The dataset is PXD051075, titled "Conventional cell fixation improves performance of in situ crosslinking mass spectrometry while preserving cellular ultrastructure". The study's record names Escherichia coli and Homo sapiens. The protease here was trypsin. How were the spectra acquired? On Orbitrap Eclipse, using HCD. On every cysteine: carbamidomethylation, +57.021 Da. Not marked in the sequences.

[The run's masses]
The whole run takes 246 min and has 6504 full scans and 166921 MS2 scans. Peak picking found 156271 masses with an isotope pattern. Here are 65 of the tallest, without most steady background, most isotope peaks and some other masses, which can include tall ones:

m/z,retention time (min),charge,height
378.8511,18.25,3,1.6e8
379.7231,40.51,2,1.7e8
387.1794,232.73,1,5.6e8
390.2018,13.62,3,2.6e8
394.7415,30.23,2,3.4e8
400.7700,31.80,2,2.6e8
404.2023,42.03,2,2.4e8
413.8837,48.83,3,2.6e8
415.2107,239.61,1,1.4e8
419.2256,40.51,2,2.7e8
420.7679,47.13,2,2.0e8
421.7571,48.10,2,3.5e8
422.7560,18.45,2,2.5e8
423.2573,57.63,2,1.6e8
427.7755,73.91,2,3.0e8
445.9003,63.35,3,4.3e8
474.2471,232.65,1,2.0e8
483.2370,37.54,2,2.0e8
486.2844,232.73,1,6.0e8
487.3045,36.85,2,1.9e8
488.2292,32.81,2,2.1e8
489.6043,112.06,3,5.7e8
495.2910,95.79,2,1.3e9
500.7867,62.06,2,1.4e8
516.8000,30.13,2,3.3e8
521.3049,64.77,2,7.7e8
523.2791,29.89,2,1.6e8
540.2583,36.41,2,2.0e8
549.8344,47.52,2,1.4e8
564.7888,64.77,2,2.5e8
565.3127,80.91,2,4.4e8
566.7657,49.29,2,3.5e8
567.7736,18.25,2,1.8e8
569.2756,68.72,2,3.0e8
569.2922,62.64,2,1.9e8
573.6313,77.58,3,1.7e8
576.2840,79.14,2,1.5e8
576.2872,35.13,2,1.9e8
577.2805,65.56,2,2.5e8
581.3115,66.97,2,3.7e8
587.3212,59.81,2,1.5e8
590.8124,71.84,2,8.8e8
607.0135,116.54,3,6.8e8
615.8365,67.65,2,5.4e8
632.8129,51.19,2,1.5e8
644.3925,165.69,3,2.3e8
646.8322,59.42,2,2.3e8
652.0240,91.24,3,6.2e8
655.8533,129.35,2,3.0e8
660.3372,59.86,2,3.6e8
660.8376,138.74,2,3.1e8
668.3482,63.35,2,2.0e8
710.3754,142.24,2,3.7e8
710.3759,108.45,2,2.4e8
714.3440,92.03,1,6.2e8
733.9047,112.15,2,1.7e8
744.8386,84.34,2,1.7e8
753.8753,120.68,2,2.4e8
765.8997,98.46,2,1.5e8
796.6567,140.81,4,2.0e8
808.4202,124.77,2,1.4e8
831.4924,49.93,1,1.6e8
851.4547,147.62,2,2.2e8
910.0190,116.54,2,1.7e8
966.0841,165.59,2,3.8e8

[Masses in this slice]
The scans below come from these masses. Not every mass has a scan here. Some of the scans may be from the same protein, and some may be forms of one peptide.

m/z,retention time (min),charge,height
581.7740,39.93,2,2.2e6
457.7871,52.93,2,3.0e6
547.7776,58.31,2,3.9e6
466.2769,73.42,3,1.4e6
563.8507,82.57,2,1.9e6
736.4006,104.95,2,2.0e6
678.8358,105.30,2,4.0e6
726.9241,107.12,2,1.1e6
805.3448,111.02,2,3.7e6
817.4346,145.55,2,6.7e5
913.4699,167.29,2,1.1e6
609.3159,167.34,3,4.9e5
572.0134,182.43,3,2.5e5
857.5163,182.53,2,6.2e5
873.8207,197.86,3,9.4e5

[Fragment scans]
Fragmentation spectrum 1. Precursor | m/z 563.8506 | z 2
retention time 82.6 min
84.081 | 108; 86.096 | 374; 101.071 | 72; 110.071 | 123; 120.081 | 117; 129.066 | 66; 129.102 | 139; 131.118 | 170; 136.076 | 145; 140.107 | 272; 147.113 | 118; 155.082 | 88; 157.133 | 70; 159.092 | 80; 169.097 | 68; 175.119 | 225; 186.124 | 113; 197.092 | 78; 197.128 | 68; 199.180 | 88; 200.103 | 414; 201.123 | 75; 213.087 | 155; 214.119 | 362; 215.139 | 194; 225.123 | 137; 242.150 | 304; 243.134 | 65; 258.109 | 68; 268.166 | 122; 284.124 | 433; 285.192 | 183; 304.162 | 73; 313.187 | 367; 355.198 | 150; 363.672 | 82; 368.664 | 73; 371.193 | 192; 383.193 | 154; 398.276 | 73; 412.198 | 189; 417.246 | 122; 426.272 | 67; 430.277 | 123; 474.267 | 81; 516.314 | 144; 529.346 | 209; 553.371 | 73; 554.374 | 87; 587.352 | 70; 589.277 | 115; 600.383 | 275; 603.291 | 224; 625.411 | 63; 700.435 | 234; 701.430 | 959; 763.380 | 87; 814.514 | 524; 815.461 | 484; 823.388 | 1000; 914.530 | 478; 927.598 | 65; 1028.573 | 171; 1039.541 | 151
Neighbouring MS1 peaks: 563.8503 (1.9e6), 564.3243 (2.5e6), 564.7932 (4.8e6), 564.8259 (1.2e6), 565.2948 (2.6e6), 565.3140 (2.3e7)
Assigned peaks: y1+ = 175.119, y3+ = 430.277, y4+ = 529.346, y5+ = 600.383, y6+ = 701.430, y7+ = 814.514, y8+ = 927.598, b2+ = 129.066, b3+ = 200.103, b4+ = 313.187, b5+ = 426.272, a2+ = 101.071, a4+ = 285.192, a5+ = 398.276, int. AVA = 242.150, L/I immonium = 86.096
Potential peptides:
- GAALITAVAK[Propionyl]R 90%
Source protein: Hexokinase HKDC1 (HKDC1, Q2TB90)

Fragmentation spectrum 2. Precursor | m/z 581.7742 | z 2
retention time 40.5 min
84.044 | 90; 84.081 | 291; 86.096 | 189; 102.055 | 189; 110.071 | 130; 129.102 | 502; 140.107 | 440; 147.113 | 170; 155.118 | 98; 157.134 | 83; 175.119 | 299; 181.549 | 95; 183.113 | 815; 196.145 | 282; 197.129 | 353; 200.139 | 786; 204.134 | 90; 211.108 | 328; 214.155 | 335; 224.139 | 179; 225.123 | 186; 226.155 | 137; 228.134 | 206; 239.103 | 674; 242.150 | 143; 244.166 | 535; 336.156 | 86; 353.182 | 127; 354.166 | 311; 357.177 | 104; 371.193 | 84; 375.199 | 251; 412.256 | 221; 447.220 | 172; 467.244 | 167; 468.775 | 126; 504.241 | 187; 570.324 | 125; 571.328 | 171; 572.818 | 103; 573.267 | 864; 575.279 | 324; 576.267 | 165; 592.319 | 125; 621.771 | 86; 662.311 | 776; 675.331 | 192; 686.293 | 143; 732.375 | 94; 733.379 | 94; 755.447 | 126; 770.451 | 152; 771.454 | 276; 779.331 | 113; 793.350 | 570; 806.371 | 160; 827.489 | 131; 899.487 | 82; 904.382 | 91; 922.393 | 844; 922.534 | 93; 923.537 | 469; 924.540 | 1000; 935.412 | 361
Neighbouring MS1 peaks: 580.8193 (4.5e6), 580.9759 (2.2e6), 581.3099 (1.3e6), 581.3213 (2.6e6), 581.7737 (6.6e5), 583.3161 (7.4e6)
Assigned peaks: y1+ = 147.113, y2+ = 204.134, y5+ = 447.220, y6+ = 576.267, y7+ = 675.331, y8+ = 806.371, y9+ = 935.412, b2+ = 228.134, b3+ = 357.177, y1-H2O+ = 129.102, b2-NH3+ = 211.108, a2+ = 200.139, precursor-NH3++ = 573.267, E-H2O immonium = 84.044, K-NH3 immonium = 84.081, L/I immonium = 86.096, E immonium = 102.055
Potential peptides:
- NIEMVEGGEGK 99%
Source protein: Hexokinase HKDC1 (HKDC1, Q2TB90)
Another precursor seems to contribute: QLEMSAEAER (2+), giving y1+ = 175.119, b2+ = 242.150, b3+ = 371.193, y3+ = 375.199, y4+ = 504.241, y5+ = 575.279, y6+ = 662.311, y7+ = 793.350, y8+ = 922.393

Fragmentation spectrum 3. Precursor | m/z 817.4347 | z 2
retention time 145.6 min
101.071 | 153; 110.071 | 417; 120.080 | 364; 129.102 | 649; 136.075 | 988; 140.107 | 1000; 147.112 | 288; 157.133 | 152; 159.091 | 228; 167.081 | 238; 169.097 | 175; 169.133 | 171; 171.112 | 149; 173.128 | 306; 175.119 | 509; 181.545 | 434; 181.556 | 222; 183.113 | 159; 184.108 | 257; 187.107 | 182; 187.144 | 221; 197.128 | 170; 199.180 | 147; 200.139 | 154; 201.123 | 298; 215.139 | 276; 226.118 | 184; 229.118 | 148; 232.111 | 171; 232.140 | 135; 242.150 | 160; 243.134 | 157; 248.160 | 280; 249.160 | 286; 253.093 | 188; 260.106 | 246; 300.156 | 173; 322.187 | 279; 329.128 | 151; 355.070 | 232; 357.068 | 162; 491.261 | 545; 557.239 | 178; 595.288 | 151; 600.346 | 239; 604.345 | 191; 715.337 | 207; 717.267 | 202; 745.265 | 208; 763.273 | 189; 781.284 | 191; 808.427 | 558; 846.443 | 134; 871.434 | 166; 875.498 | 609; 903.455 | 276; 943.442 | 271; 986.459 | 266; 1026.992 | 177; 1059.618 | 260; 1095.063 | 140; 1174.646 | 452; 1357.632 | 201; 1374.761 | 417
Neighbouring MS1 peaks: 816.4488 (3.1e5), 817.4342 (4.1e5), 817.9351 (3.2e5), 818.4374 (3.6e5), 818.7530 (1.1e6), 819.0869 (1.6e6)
Assigned peaks: y1+ = 147.112, y2+ = 248.160, y4+ = 491.261, y5+ = 604.345, y8+ = 875.498, y9+ = 1059.618, y10+ = 1174.646, y12+ = 1374.761, b2+ = 260.106, y1-H2O+ = 129.102, b3-H2O+ = 329.128, b5-H2O+ = 557.239, a1+ = 101.071, a2+ = 232.111, precursor-H2O++ = 808.427, W immonium = 159.091
Potential peptides:
- QMSIDK[Propionyl]GTLIGWTK 90%
Source protein: Hexokinase HKDC1 (HKDC1, Q2TB90)

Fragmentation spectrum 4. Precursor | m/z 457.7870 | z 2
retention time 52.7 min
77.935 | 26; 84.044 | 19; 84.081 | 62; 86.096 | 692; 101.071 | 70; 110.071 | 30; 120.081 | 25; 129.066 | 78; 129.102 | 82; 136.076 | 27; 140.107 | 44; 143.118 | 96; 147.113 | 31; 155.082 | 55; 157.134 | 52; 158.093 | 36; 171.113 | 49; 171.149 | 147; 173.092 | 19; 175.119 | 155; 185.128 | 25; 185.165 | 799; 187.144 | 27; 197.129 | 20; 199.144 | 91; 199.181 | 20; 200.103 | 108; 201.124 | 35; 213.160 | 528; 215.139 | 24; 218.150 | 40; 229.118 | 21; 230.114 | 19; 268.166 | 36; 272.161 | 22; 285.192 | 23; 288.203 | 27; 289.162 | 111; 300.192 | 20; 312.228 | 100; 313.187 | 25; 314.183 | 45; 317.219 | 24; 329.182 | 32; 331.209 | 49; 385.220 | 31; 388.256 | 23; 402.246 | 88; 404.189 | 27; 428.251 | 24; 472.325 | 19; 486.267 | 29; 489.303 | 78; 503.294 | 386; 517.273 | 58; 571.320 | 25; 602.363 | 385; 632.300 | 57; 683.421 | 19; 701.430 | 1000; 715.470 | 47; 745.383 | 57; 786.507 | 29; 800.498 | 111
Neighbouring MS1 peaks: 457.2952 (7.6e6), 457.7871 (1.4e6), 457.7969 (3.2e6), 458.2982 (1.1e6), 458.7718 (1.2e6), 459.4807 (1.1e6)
Against scan 1, the neutral mass is about 212.13 Da lighter. The peaks in common include scan 1's b2+, b3+ and b4+. Moved by the same mass: scan 1's y3+ to 218.150 (y2+ here), y4+ to 317.219 (y3+ here), y5+ to 388.256 (y4+ here), y6+ to 489.303 (y5+ here), y8+ to 715.470 (y7+ here).
Assigned peaks: y1+ = 147.113, y2+ = 218.150, y3+ = 317.219, y4+ = 388.256, y5+ = 489.303, y7+ = 715.470, y8+ = 786.507, b2+ = 129.066, b3+ = 200.103, b4+ = 313.187, y1-H2O+ = 129.102, y2-NH3+ = 201.124, y3-NH3+ = 300.192, a2+ = 101.071, a4+ = 285.192, K-NH3 immonium = 84.081, L/I immonium = 86.096
Potential peptides:
- GAALITAVAK 99%
Source protein: Hexokinase HKDC1 (HKDC1, Q2TB90)

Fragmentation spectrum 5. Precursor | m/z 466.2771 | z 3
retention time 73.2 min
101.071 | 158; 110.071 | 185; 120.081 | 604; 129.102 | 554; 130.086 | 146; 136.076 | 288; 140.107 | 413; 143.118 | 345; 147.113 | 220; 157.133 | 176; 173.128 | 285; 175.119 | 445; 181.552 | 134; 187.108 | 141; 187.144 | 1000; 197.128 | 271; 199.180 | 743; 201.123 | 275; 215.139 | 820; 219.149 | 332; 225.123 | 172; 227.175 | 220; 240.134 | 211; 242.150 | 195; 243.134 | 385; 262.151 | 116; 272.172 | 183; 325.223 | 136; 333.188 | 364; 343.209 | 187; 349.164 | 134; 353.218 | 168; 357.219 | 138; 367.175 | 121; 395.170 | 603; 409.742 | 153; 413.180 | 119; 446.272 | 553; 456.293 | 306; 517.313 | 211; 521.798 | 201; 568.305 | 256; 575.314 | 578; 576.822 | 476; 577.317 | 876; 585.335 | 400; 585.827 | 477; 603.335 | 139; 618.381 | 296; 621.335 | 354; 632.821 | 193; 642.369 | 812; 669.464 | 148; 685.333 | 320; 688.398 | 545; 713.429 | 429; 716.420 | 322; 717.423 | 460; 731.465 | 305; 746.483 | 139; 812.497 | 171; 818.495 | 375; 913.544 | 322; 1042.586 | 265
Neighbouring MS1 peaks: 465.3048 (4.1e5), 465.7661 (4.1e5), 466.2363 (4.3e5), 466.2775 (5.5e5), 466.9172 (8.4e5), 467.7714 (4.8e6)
Assigned peaks: y1+ = 175.119, y2+ = 272.172, y3+ = 343.209, y4+ = 456.293, y6+ = 713.429, y6++ = 357.219, y8+ = 913.544, y9+ = 1042.586, y9++ = 521.798, y10++ = 585.827, y11++ = 642.369, b2+ = 227.175, y10-H2O++ = 576.822, y10-NH3++ = 577.317, a2+ = 199.180, Q immonium = 101.071
Potential peptides:
- ILQETVKELAPR 99%
Source protein: Hexokinase HKDC1 (HKDC1, Q2TB90)

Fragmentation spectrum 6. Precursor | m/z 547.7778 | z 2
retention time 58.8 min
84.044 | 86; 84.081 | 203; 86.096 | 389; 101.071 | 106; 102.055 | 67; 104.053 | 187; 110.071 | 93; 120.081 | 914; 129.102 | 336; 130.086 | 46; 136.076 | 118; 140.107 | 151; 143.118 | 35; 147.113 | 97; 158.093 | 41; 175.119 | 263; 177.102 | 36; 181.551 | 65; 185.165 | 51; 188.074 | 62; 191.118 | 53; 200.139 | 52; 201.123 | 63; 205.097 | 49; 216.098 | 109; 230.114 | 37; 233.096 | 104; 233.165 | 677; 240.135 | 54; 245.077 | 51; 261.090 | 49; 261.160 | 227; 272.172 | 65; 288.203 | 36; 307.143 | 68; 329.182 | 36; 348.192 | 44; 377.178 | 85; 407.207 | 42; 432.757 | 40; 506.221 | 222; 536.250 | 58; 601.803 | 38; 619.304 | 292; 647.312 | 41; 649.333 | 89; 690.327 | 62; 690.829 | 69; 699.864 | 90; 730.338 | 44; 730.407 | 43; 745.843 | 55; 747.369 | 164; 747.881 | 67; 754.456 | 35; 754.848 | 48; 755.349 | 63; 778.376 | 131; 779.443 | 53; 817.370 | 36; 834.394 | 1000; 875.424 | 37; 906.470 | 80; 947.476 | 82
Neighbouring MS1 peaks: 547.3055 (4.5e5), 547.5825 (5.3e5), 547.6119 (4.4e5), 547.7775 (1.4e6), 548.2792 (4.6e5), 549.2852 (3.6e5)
Assigned peaks: y1+ = 175.119, y3+ = 377.178, y4+ = 506.221, y5+ = 619.304, y6+ = 747.369, y7+ = 834.394, y8+ = 947.476, b2+ = 261.160, b3+ = 348.192, y1-NH3+ = 158.093, y6-NH3+ = 730.338, y7-NH3+ = 817.370, a2+ = 233.165, int. LS = 201.123, int. SQ = 216.098, int. LSQ = 329.182, E-H2O immonium = 84.044, L/I immonium = 86.096, Q immonium = 101.071, E immonium = 102.055, F immonium = 120.081
Potential peptides:
- FLSQIESDR 99%
Source protein: Hexokinase HKDC1 (HKDC1, Q2TB90) (or a close relative)
Another precursor seems to contribute: MEDETQKELETMR (3+), giving b2+ = 261.090, y3+ = 407.207, y4+ = 536.250, y5+ = 649.333, y6+ = 778.376, y7+ = 906.470

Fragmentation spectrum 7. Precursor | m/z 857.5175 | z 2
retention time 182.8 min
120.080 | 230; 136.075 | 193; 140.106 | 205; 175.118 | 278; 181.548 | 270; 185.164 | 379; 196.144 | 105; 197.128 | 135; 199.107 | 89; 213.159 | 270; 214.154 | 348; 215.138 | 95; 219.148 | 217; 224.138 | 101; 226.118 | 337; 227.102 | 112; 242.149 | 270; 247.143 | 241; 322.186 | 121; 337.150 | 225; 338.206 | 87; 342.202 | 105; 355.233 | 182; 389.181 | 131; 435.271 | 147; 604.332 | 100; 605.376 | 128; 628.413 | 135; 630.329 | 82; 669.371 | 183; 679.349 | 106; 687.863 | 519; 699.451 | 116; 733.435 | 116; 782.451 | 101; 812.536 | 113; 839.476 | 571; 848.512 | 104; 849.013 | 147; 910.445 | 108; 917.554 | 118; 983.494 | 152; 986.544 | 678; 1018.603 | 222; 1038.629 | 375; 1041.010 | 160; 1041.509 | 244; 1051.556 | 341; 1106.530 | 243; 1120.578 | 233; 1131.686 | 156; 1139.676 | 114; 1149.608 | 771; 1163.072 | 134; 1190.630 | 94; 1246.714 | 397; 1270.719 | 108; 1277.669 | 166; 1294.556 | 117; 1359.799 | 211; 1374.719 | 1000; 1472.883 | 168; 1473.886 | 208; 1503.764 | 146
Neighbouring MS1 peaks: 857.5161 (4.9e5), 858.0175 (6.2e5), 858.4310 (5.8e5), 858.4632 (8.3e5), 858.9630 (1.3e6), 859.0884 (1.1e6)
Assigned peaks: y1+ = 175.118, y2+ = 322.186, y3+ = 435.271, y5+ = 605.376, y6+ = 733.435, y7+ = 917.554, y8+ = 1018.603, y9+ = 1131.686, y10+ = 1246.714, y11+ = 1359.799, y12+ = 1472.883, b2+ = 242.149, b3+ = 355.233, b2-H2O+ = 224.138, b3-NH3+ = 338.206, a2+ = 214.154, precursor-H2O++ = 848.512, int. LID = 342.202, F immonium = 120.080, precursor-H2O++ 13C = 849.013, y12+ 13C = 1473.886
Potential peptides:
- QILIDLTK[Propionyl]QGLLFR 90%
Source protein: Hexokinase HKDC1 (HKDC1, Q2TB90)

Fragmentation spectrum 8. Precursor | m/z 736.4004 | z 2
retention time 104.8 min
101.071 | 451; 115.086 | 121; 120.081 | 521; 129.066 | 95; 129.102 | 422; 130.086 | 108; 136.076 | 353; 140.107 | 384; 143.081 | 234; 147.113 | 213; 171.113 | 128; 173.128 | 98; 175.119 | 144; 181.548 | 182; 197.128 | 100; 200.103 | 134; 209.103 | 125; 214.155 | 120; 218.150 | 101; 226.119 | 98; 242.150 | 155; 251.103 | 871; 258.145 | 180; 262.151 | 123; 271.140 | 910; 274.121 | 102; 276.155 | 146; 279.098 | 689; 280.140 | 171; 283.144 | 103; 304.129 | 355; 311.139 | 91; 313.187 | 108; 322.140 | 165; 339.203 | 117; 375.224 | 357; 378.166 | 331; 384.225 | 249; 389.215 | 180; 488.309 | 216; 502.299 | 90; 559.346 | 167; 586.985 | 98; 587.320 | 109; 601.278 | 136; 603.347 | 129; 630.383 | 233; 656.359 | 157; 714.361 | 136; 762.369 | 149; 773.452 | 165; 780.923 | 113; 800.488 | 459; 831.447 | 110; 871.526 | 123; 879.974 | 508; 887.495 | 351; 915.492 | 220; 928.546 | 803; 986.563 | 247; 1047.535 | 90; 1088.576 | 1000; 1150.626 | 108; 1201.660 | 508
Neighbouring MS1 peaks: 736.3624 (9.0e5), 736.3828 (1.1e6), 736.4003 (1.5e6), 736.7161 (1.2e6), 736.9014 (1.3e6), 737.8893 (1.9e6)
Assigned peaks: y1+ = 147.113, y2+ = 276.155, y3+ = 375.224, y4+ = 488.309, y5+ = 559.346, y6+ = 630.383, y8+ = 800.488, y9+ = 871.526, y10+ = 928.546, y11+ = 1088.576, y12+ = 1201.660, b2+ = 143.081, b3+ = 271.140, b4+ = 384.225, b6+ = 601.278, y1-H2O+ = 129.102, y1-NH3+ = 130.086, y2-H2O+ = 258.145, y13-H2O++ = 656.359, a2+ = 115.086, int. AGL = 242.150, int. AQL = 313.187, Q immonium = 101.071
Potential peptides:
- AAQLCGAGLAAIVEK 99%
Source protein: Hexokinase HKDC1 (HKDC1, Q2TB90)

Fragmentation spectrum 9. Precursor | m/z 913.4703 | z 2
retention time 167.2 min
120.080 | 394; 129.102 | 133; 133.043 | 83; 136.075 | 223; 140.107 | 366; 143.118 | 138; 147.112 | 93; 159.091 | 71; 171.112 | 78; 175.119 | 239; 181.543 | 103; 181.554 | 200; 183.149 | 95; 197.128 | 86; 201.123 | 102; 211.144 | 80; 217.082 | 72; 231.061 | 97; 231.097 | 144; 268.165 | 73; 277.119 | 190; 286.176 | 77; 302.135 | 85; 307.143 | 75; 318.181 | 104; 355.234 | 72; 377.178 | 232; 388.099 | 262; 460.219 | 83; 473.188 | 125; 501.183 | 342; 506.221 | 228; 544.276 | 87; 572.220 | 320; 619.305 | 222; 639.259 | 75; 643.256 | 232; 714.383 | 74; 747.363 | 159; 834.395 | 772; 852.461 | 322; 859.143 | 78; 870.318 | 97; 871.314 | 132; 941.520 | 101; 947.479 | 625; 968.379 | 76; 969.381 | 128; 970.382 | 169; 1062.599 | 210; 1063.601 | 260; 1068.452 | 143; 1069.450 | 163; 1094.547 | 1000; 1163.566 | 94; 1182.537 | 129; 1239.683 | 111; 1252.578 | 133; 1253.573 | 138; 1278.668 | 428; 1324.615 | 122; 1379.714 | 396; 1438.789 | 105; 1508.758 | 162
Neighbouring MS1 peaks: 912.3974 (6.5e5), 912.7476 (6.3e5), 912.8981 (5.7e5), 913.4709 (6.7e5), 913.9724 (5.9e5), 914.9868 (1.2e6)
Against scan 6, this peptide measures about 731.38 Da heavier. Recurring here: scan 6's y1+, y3+, y4+, y5+, y6+, y7+ and y8+.
Assigned peaks: y1+ = 175.119, y3+ = 377.178, y4+ = 506.221, y5+ = 619.305, y6+ = 747.363, y7+ = 834.395, y8+ = 947.479, y9+ = 1094.547, y10+ = 1278.668, y11+ = 1379.714, y12+ = 1508.758, b2+ = 171.112, b3+ = 318.181, b6-H2O+ = 714.383, a2+ = 143.118, int. LS = 201.123, int. ES = 217.082, int. ET = 231.097, int. TK[Propionyl]-H2O = 268.165, int. FE = 277.119, int. TK[Propionyl] = 286.176, F immonium = 120.080
Potential peptides:
- GIFETK[Propionyl]FLSQIESDR 90%
Source protein: Hexokinase HKDC1 (HKDC1, Q2TB90) (or a close relative)

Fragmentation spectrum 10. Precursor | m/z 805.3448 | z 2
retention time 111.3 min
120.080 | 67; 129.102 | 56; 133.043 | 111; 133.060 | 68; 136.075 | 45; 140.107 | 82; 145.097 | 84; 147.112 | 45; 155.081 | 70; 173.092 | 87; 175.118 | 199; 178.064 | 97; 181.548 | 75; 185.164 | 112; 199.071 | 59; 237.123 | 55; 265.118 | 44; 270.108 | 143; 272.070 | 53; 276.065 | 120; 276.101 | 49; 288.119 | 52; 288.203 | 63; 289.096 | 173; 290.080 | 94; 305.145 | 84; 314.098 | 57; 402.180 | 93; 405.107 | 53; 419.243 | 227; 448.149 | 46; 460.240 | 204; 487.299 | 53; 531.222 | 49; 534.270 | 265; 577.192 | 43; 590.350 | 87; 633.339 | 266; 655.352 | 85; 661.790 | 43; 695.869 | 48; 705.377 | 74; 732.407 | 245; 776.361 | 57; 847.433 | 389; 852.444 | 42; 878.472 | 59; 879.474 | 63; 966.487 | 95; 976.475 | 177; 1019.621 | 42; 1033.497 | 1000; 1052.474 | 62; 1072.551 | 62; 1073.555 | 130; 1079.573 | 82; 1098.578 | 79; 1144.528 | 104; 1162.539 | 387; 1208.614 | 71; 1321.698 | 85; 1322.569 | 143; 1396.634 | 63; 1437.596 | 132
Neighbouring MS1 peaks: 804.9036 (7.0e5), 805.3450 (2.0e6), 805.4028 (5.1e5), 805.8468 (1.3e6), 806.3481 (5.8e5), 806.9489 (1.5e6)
Assigned peaks: y1+ = 175.118, y2+ = 288.203, y3+ = 419.243, y4+ = 534.270, y5+ = 633.339, y6+ = 732.407, y7+ = 847.433, y8+ = 976.475, y9+ = 1033.497, y10+ = 1162.539, y11+ = 1322.569, y11++ = 661.790, y12+ = 1437.596, b2+ = 173.092, b3+ = 288.119, b4+ = 448.149, b5+ = 577.192, y10-H2O+ = 1144.528, b2-H2O+ = 155.081, b3-H2O+ = 270.108, a2+ = 145.097, int. CE-H2O = 272.070, int. DC = 276.065, int. CE = 290.080, int. DCE = 405.107, C(cam) immonium = 133.043
Potential peptides:
- ATDCEGEDVVDMLR 99%
Source protein: Hexokinase HKDC1 (HKDC1, Q2TB90)

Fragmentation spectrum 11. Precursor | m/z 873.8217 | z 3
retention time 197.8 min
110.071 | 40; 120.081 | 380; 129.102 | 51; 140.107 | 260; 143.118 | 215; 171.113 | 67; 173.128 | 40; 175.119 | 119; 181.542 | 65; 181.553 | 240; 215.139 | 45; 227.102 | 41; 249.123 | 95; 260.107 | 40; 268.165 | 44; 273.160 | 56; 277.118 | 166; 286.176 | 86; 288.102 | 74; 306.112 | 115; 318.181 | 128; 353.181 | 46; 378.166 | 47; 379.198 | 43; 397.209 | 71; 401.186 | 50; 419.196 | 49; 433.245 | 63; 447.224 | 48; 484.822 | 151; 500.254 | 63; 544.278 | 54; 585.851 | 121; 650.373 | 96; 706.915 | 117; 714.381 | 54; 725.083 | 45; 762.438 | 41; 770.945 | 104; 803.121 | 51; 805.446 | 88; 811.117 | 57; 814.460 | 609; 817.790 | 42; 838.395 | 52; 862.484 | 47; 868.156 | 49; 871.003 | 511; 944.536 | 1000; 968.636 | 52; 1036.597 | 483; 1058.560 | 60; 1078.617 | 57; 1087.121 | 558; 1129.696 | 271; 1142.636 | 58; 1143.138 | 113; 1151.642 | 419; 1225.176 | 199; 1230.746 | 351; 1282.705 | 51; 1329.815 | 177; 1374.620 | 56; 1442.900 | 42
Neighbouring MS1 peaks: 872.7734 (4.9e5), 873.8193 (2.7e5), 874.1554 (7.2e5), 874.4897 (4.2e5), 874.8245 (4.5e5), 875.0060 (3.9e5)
Against scan 9, the neutral mass is about 793.52 Da heavier. Recurring here: that scan's b2+, b3+ and y1+.
Assigned peaks: y1+ = 175.119, y8+ = 968.636, y8++ = 484.822, y10++ = 585.851, y11++ = 650.373, y12++ = 706.915, y13++ = 770.945, y14++ = 814.460, y15++ = 871.003, y16++ = 944.536, y17++ = 1036.597, y18++ = 1087.121, y19++ = 1151.642, y20++ = 1225.176, b2+ = 171.113, b3+ = 318.181, b4+ = 447.224, y11-NH3+ = 1282.705, y13-NH3++ = 762.438, y15-NH3++ = 862.484, y18-NH3++ = 1078.617, y19-H2O++ = 1142.636, y19-NH3++ = 1143.138, b6-H2O+ = 714.381, a2+ = 143.118, int. FE-CO = 249.123, int. TK[Propionyl]-H2O = 268.165, int. FE = 277.118, int. TK[Propionyl] = 286.176, int. FET = 378.166, int. TK[Propionyl]F = 433.245, F immonium = 120.081
Potential peptides:
- GIFETK[Propionyl]FLSQIESDRLALLQVR 90%
Source protein: Hexokinase HKDC1 (HKDC1, Q2TB90) (or a close relative)

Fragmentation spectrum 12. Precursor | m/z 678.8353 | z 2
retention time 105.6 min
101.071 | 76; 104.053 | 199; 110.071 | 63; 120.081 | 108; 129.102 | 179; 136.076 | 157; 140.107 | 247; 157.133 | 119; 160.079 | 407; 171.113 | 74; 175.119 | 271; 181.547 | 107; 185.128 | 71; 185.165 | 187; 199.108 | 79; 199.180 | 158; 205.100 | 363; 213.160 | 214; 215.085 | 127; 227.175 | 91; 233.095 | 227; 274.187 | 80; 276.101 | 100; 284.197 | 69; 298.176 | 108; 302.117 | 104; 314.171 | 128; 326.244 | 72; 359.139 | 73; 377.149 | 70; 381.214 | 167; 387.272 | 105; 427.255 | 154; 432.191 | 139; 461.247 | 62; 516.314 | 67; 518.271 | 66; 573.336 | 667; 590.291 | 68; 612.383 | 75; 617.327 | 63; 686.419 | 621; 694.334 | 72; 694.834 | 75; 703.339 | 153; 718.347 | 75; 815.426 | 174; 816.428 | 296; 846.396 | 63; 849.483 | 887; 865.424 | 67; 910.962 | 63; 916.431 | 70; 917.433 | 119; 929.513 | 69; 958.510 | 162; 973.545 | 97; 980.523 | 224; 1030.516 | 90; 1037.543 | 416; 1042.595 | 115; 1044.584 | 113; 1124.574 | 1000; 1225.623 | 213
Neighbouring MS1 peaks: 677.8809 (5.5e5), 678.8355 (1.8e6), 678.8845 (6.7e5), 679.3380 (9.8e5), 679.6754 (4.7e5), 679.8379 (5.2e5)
Assigned peaks: y1+ = 175.119, y2+ = 274.187, y3+ = 387.272, y4+ = 516.314, y5+ = 573.336, y6+ = 686.419, y7+ = 849.483, y8+ = 980.523, y9+ = 1037.543, y10+ = 1124.574, y11+ = 1225.623, b2+ = 233.095, b4+ = 377.149, b2-H2O+ = 215.085, b3-H2O+ = 302.117, b4-H2O+ = 359.139, a2+ = 205.100, int. LG = 171.113, int. IV-CO = 185.165, int. IV = 213.160, int. SGM = 276.101, M immonium = 104.053, Y immonium = 136.076
Potential peptides:
- MTSGMYLGEIVR 99%
Source protein: Hexokinase HKDC1 (HKDC1, Q2TB90)

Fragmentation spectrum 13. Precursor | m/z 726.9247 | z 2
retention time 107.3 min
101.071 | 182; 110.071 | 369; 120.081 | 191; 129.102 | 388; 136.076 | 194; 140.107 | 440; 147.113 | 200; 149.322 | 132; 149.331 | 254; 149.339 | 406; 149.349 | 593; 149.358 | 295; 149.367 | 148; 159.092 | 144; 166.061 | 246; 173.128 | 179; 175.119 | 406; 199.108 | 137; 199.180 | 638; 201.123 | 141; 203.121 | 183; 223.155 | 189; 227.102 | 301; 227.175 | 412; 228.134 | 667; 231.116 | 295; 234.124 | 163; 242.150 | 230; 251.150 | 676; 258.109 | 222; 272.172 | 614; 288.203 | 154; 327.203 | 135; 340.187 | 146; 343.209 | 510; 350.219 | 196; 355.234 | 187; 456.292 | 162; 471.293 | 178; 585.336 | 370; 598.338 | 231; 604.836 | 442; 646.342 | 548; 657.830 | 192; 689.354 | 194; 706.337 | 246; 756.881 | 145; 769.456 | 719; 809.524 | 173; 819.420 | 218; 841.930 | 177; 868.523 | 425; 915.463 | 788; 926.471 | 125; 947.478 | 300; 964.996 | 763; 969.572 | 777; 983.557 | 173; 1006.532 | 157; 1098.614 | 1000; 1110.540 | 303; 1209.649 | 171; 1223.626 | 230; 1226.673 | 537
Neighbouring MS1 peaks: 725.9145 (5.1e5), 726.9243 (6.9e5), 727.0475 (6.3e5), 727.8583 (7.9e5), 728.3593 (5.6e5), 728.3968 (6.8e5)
Against scan 5, this peptide measures about 56.03 Da heavier. The peaks in common include that scan's b2+, y1+, y2+, y3+ and y4+. Moved by the same mass: that scan's y6+ to 769.456, y8+ to 969.572, y9+ to 1098.614.
Assigned peaks: y1+ = 175.119, y2+ = 272.172, y3+ = 343.209, y4+ = 456.292, y6+ = 769.456, y8+ = 969.572, y9+ = 1098.614, y10+ = 1226.673, b2+ = 227.175, b3+ = 355.234, y10-NH3+ = 1209.649, y10-H2O++ = 604.836, a2+ = 199.180, Q immonium = 101.071
Potential peptides:
- ILQETVK[Propionyl]ELAPR 90%
Source protein: Hexokinase HKDC1 (HKDC1, Q2TB90)

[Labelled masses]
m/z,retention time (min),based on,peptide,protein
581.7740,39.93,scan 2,NIEMVEGGEGK,HKDC1
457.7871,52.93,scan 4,GAALITAVAK,HKDC1
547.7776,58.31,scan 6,FLSQIESDR,HKDC1 (or a close relative)
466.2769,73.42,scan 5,ILQETVKELAPR,HKDC1
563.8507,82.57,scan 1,GAALITAVAK[Propionyl]R,HKDC1
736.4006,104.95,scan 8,AAQLCGAGLAAIVEK,HKDC1
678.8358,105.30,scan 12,MTSGMYLGEIVR,HKDC1
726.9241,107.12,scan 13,ILQETVK[Propionyl]ELAPR,HKDC1
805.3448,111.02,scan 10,ATDCEGEDVVDMLR,HKDC1
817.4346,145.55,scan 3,QMSIDK[Propionyl]GTLIGWTK,HKDC1
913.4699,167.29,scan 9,GIFETK[Propionyl]FLSQIESDR,HKDC1 (or a close relative)
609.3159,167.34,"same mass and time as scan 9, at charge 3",GIFETK[Propionyl]FLSQIESDR,HKDC1 (or a close relative)
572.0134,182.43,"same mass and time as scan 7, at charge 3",QILIDLTK[Propionyl]QGLLFR,HKDC1
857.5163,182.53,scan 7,QILIDLTK[Propionyl]QGLLFR,HKDC1
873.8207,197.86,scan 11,GIFETK[Propionyl]FLSQIESDRLALLQVR,HKDC1 (or a close relative)

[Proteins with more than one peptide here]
- Scans 1, 2, 3, 4, 5, 6, 7, 8, 9, 10, 11, 12 and 13: 12 peptides of Hexokinase HKDC1 (HKDC1, Q2TB90). These scans cover residues 607-620, 624-637, 691-701, 743-768, 779-800, 829-843, 873-884 and 899-909 of its 917 residues. 3 of the peptides could also come from a close relative.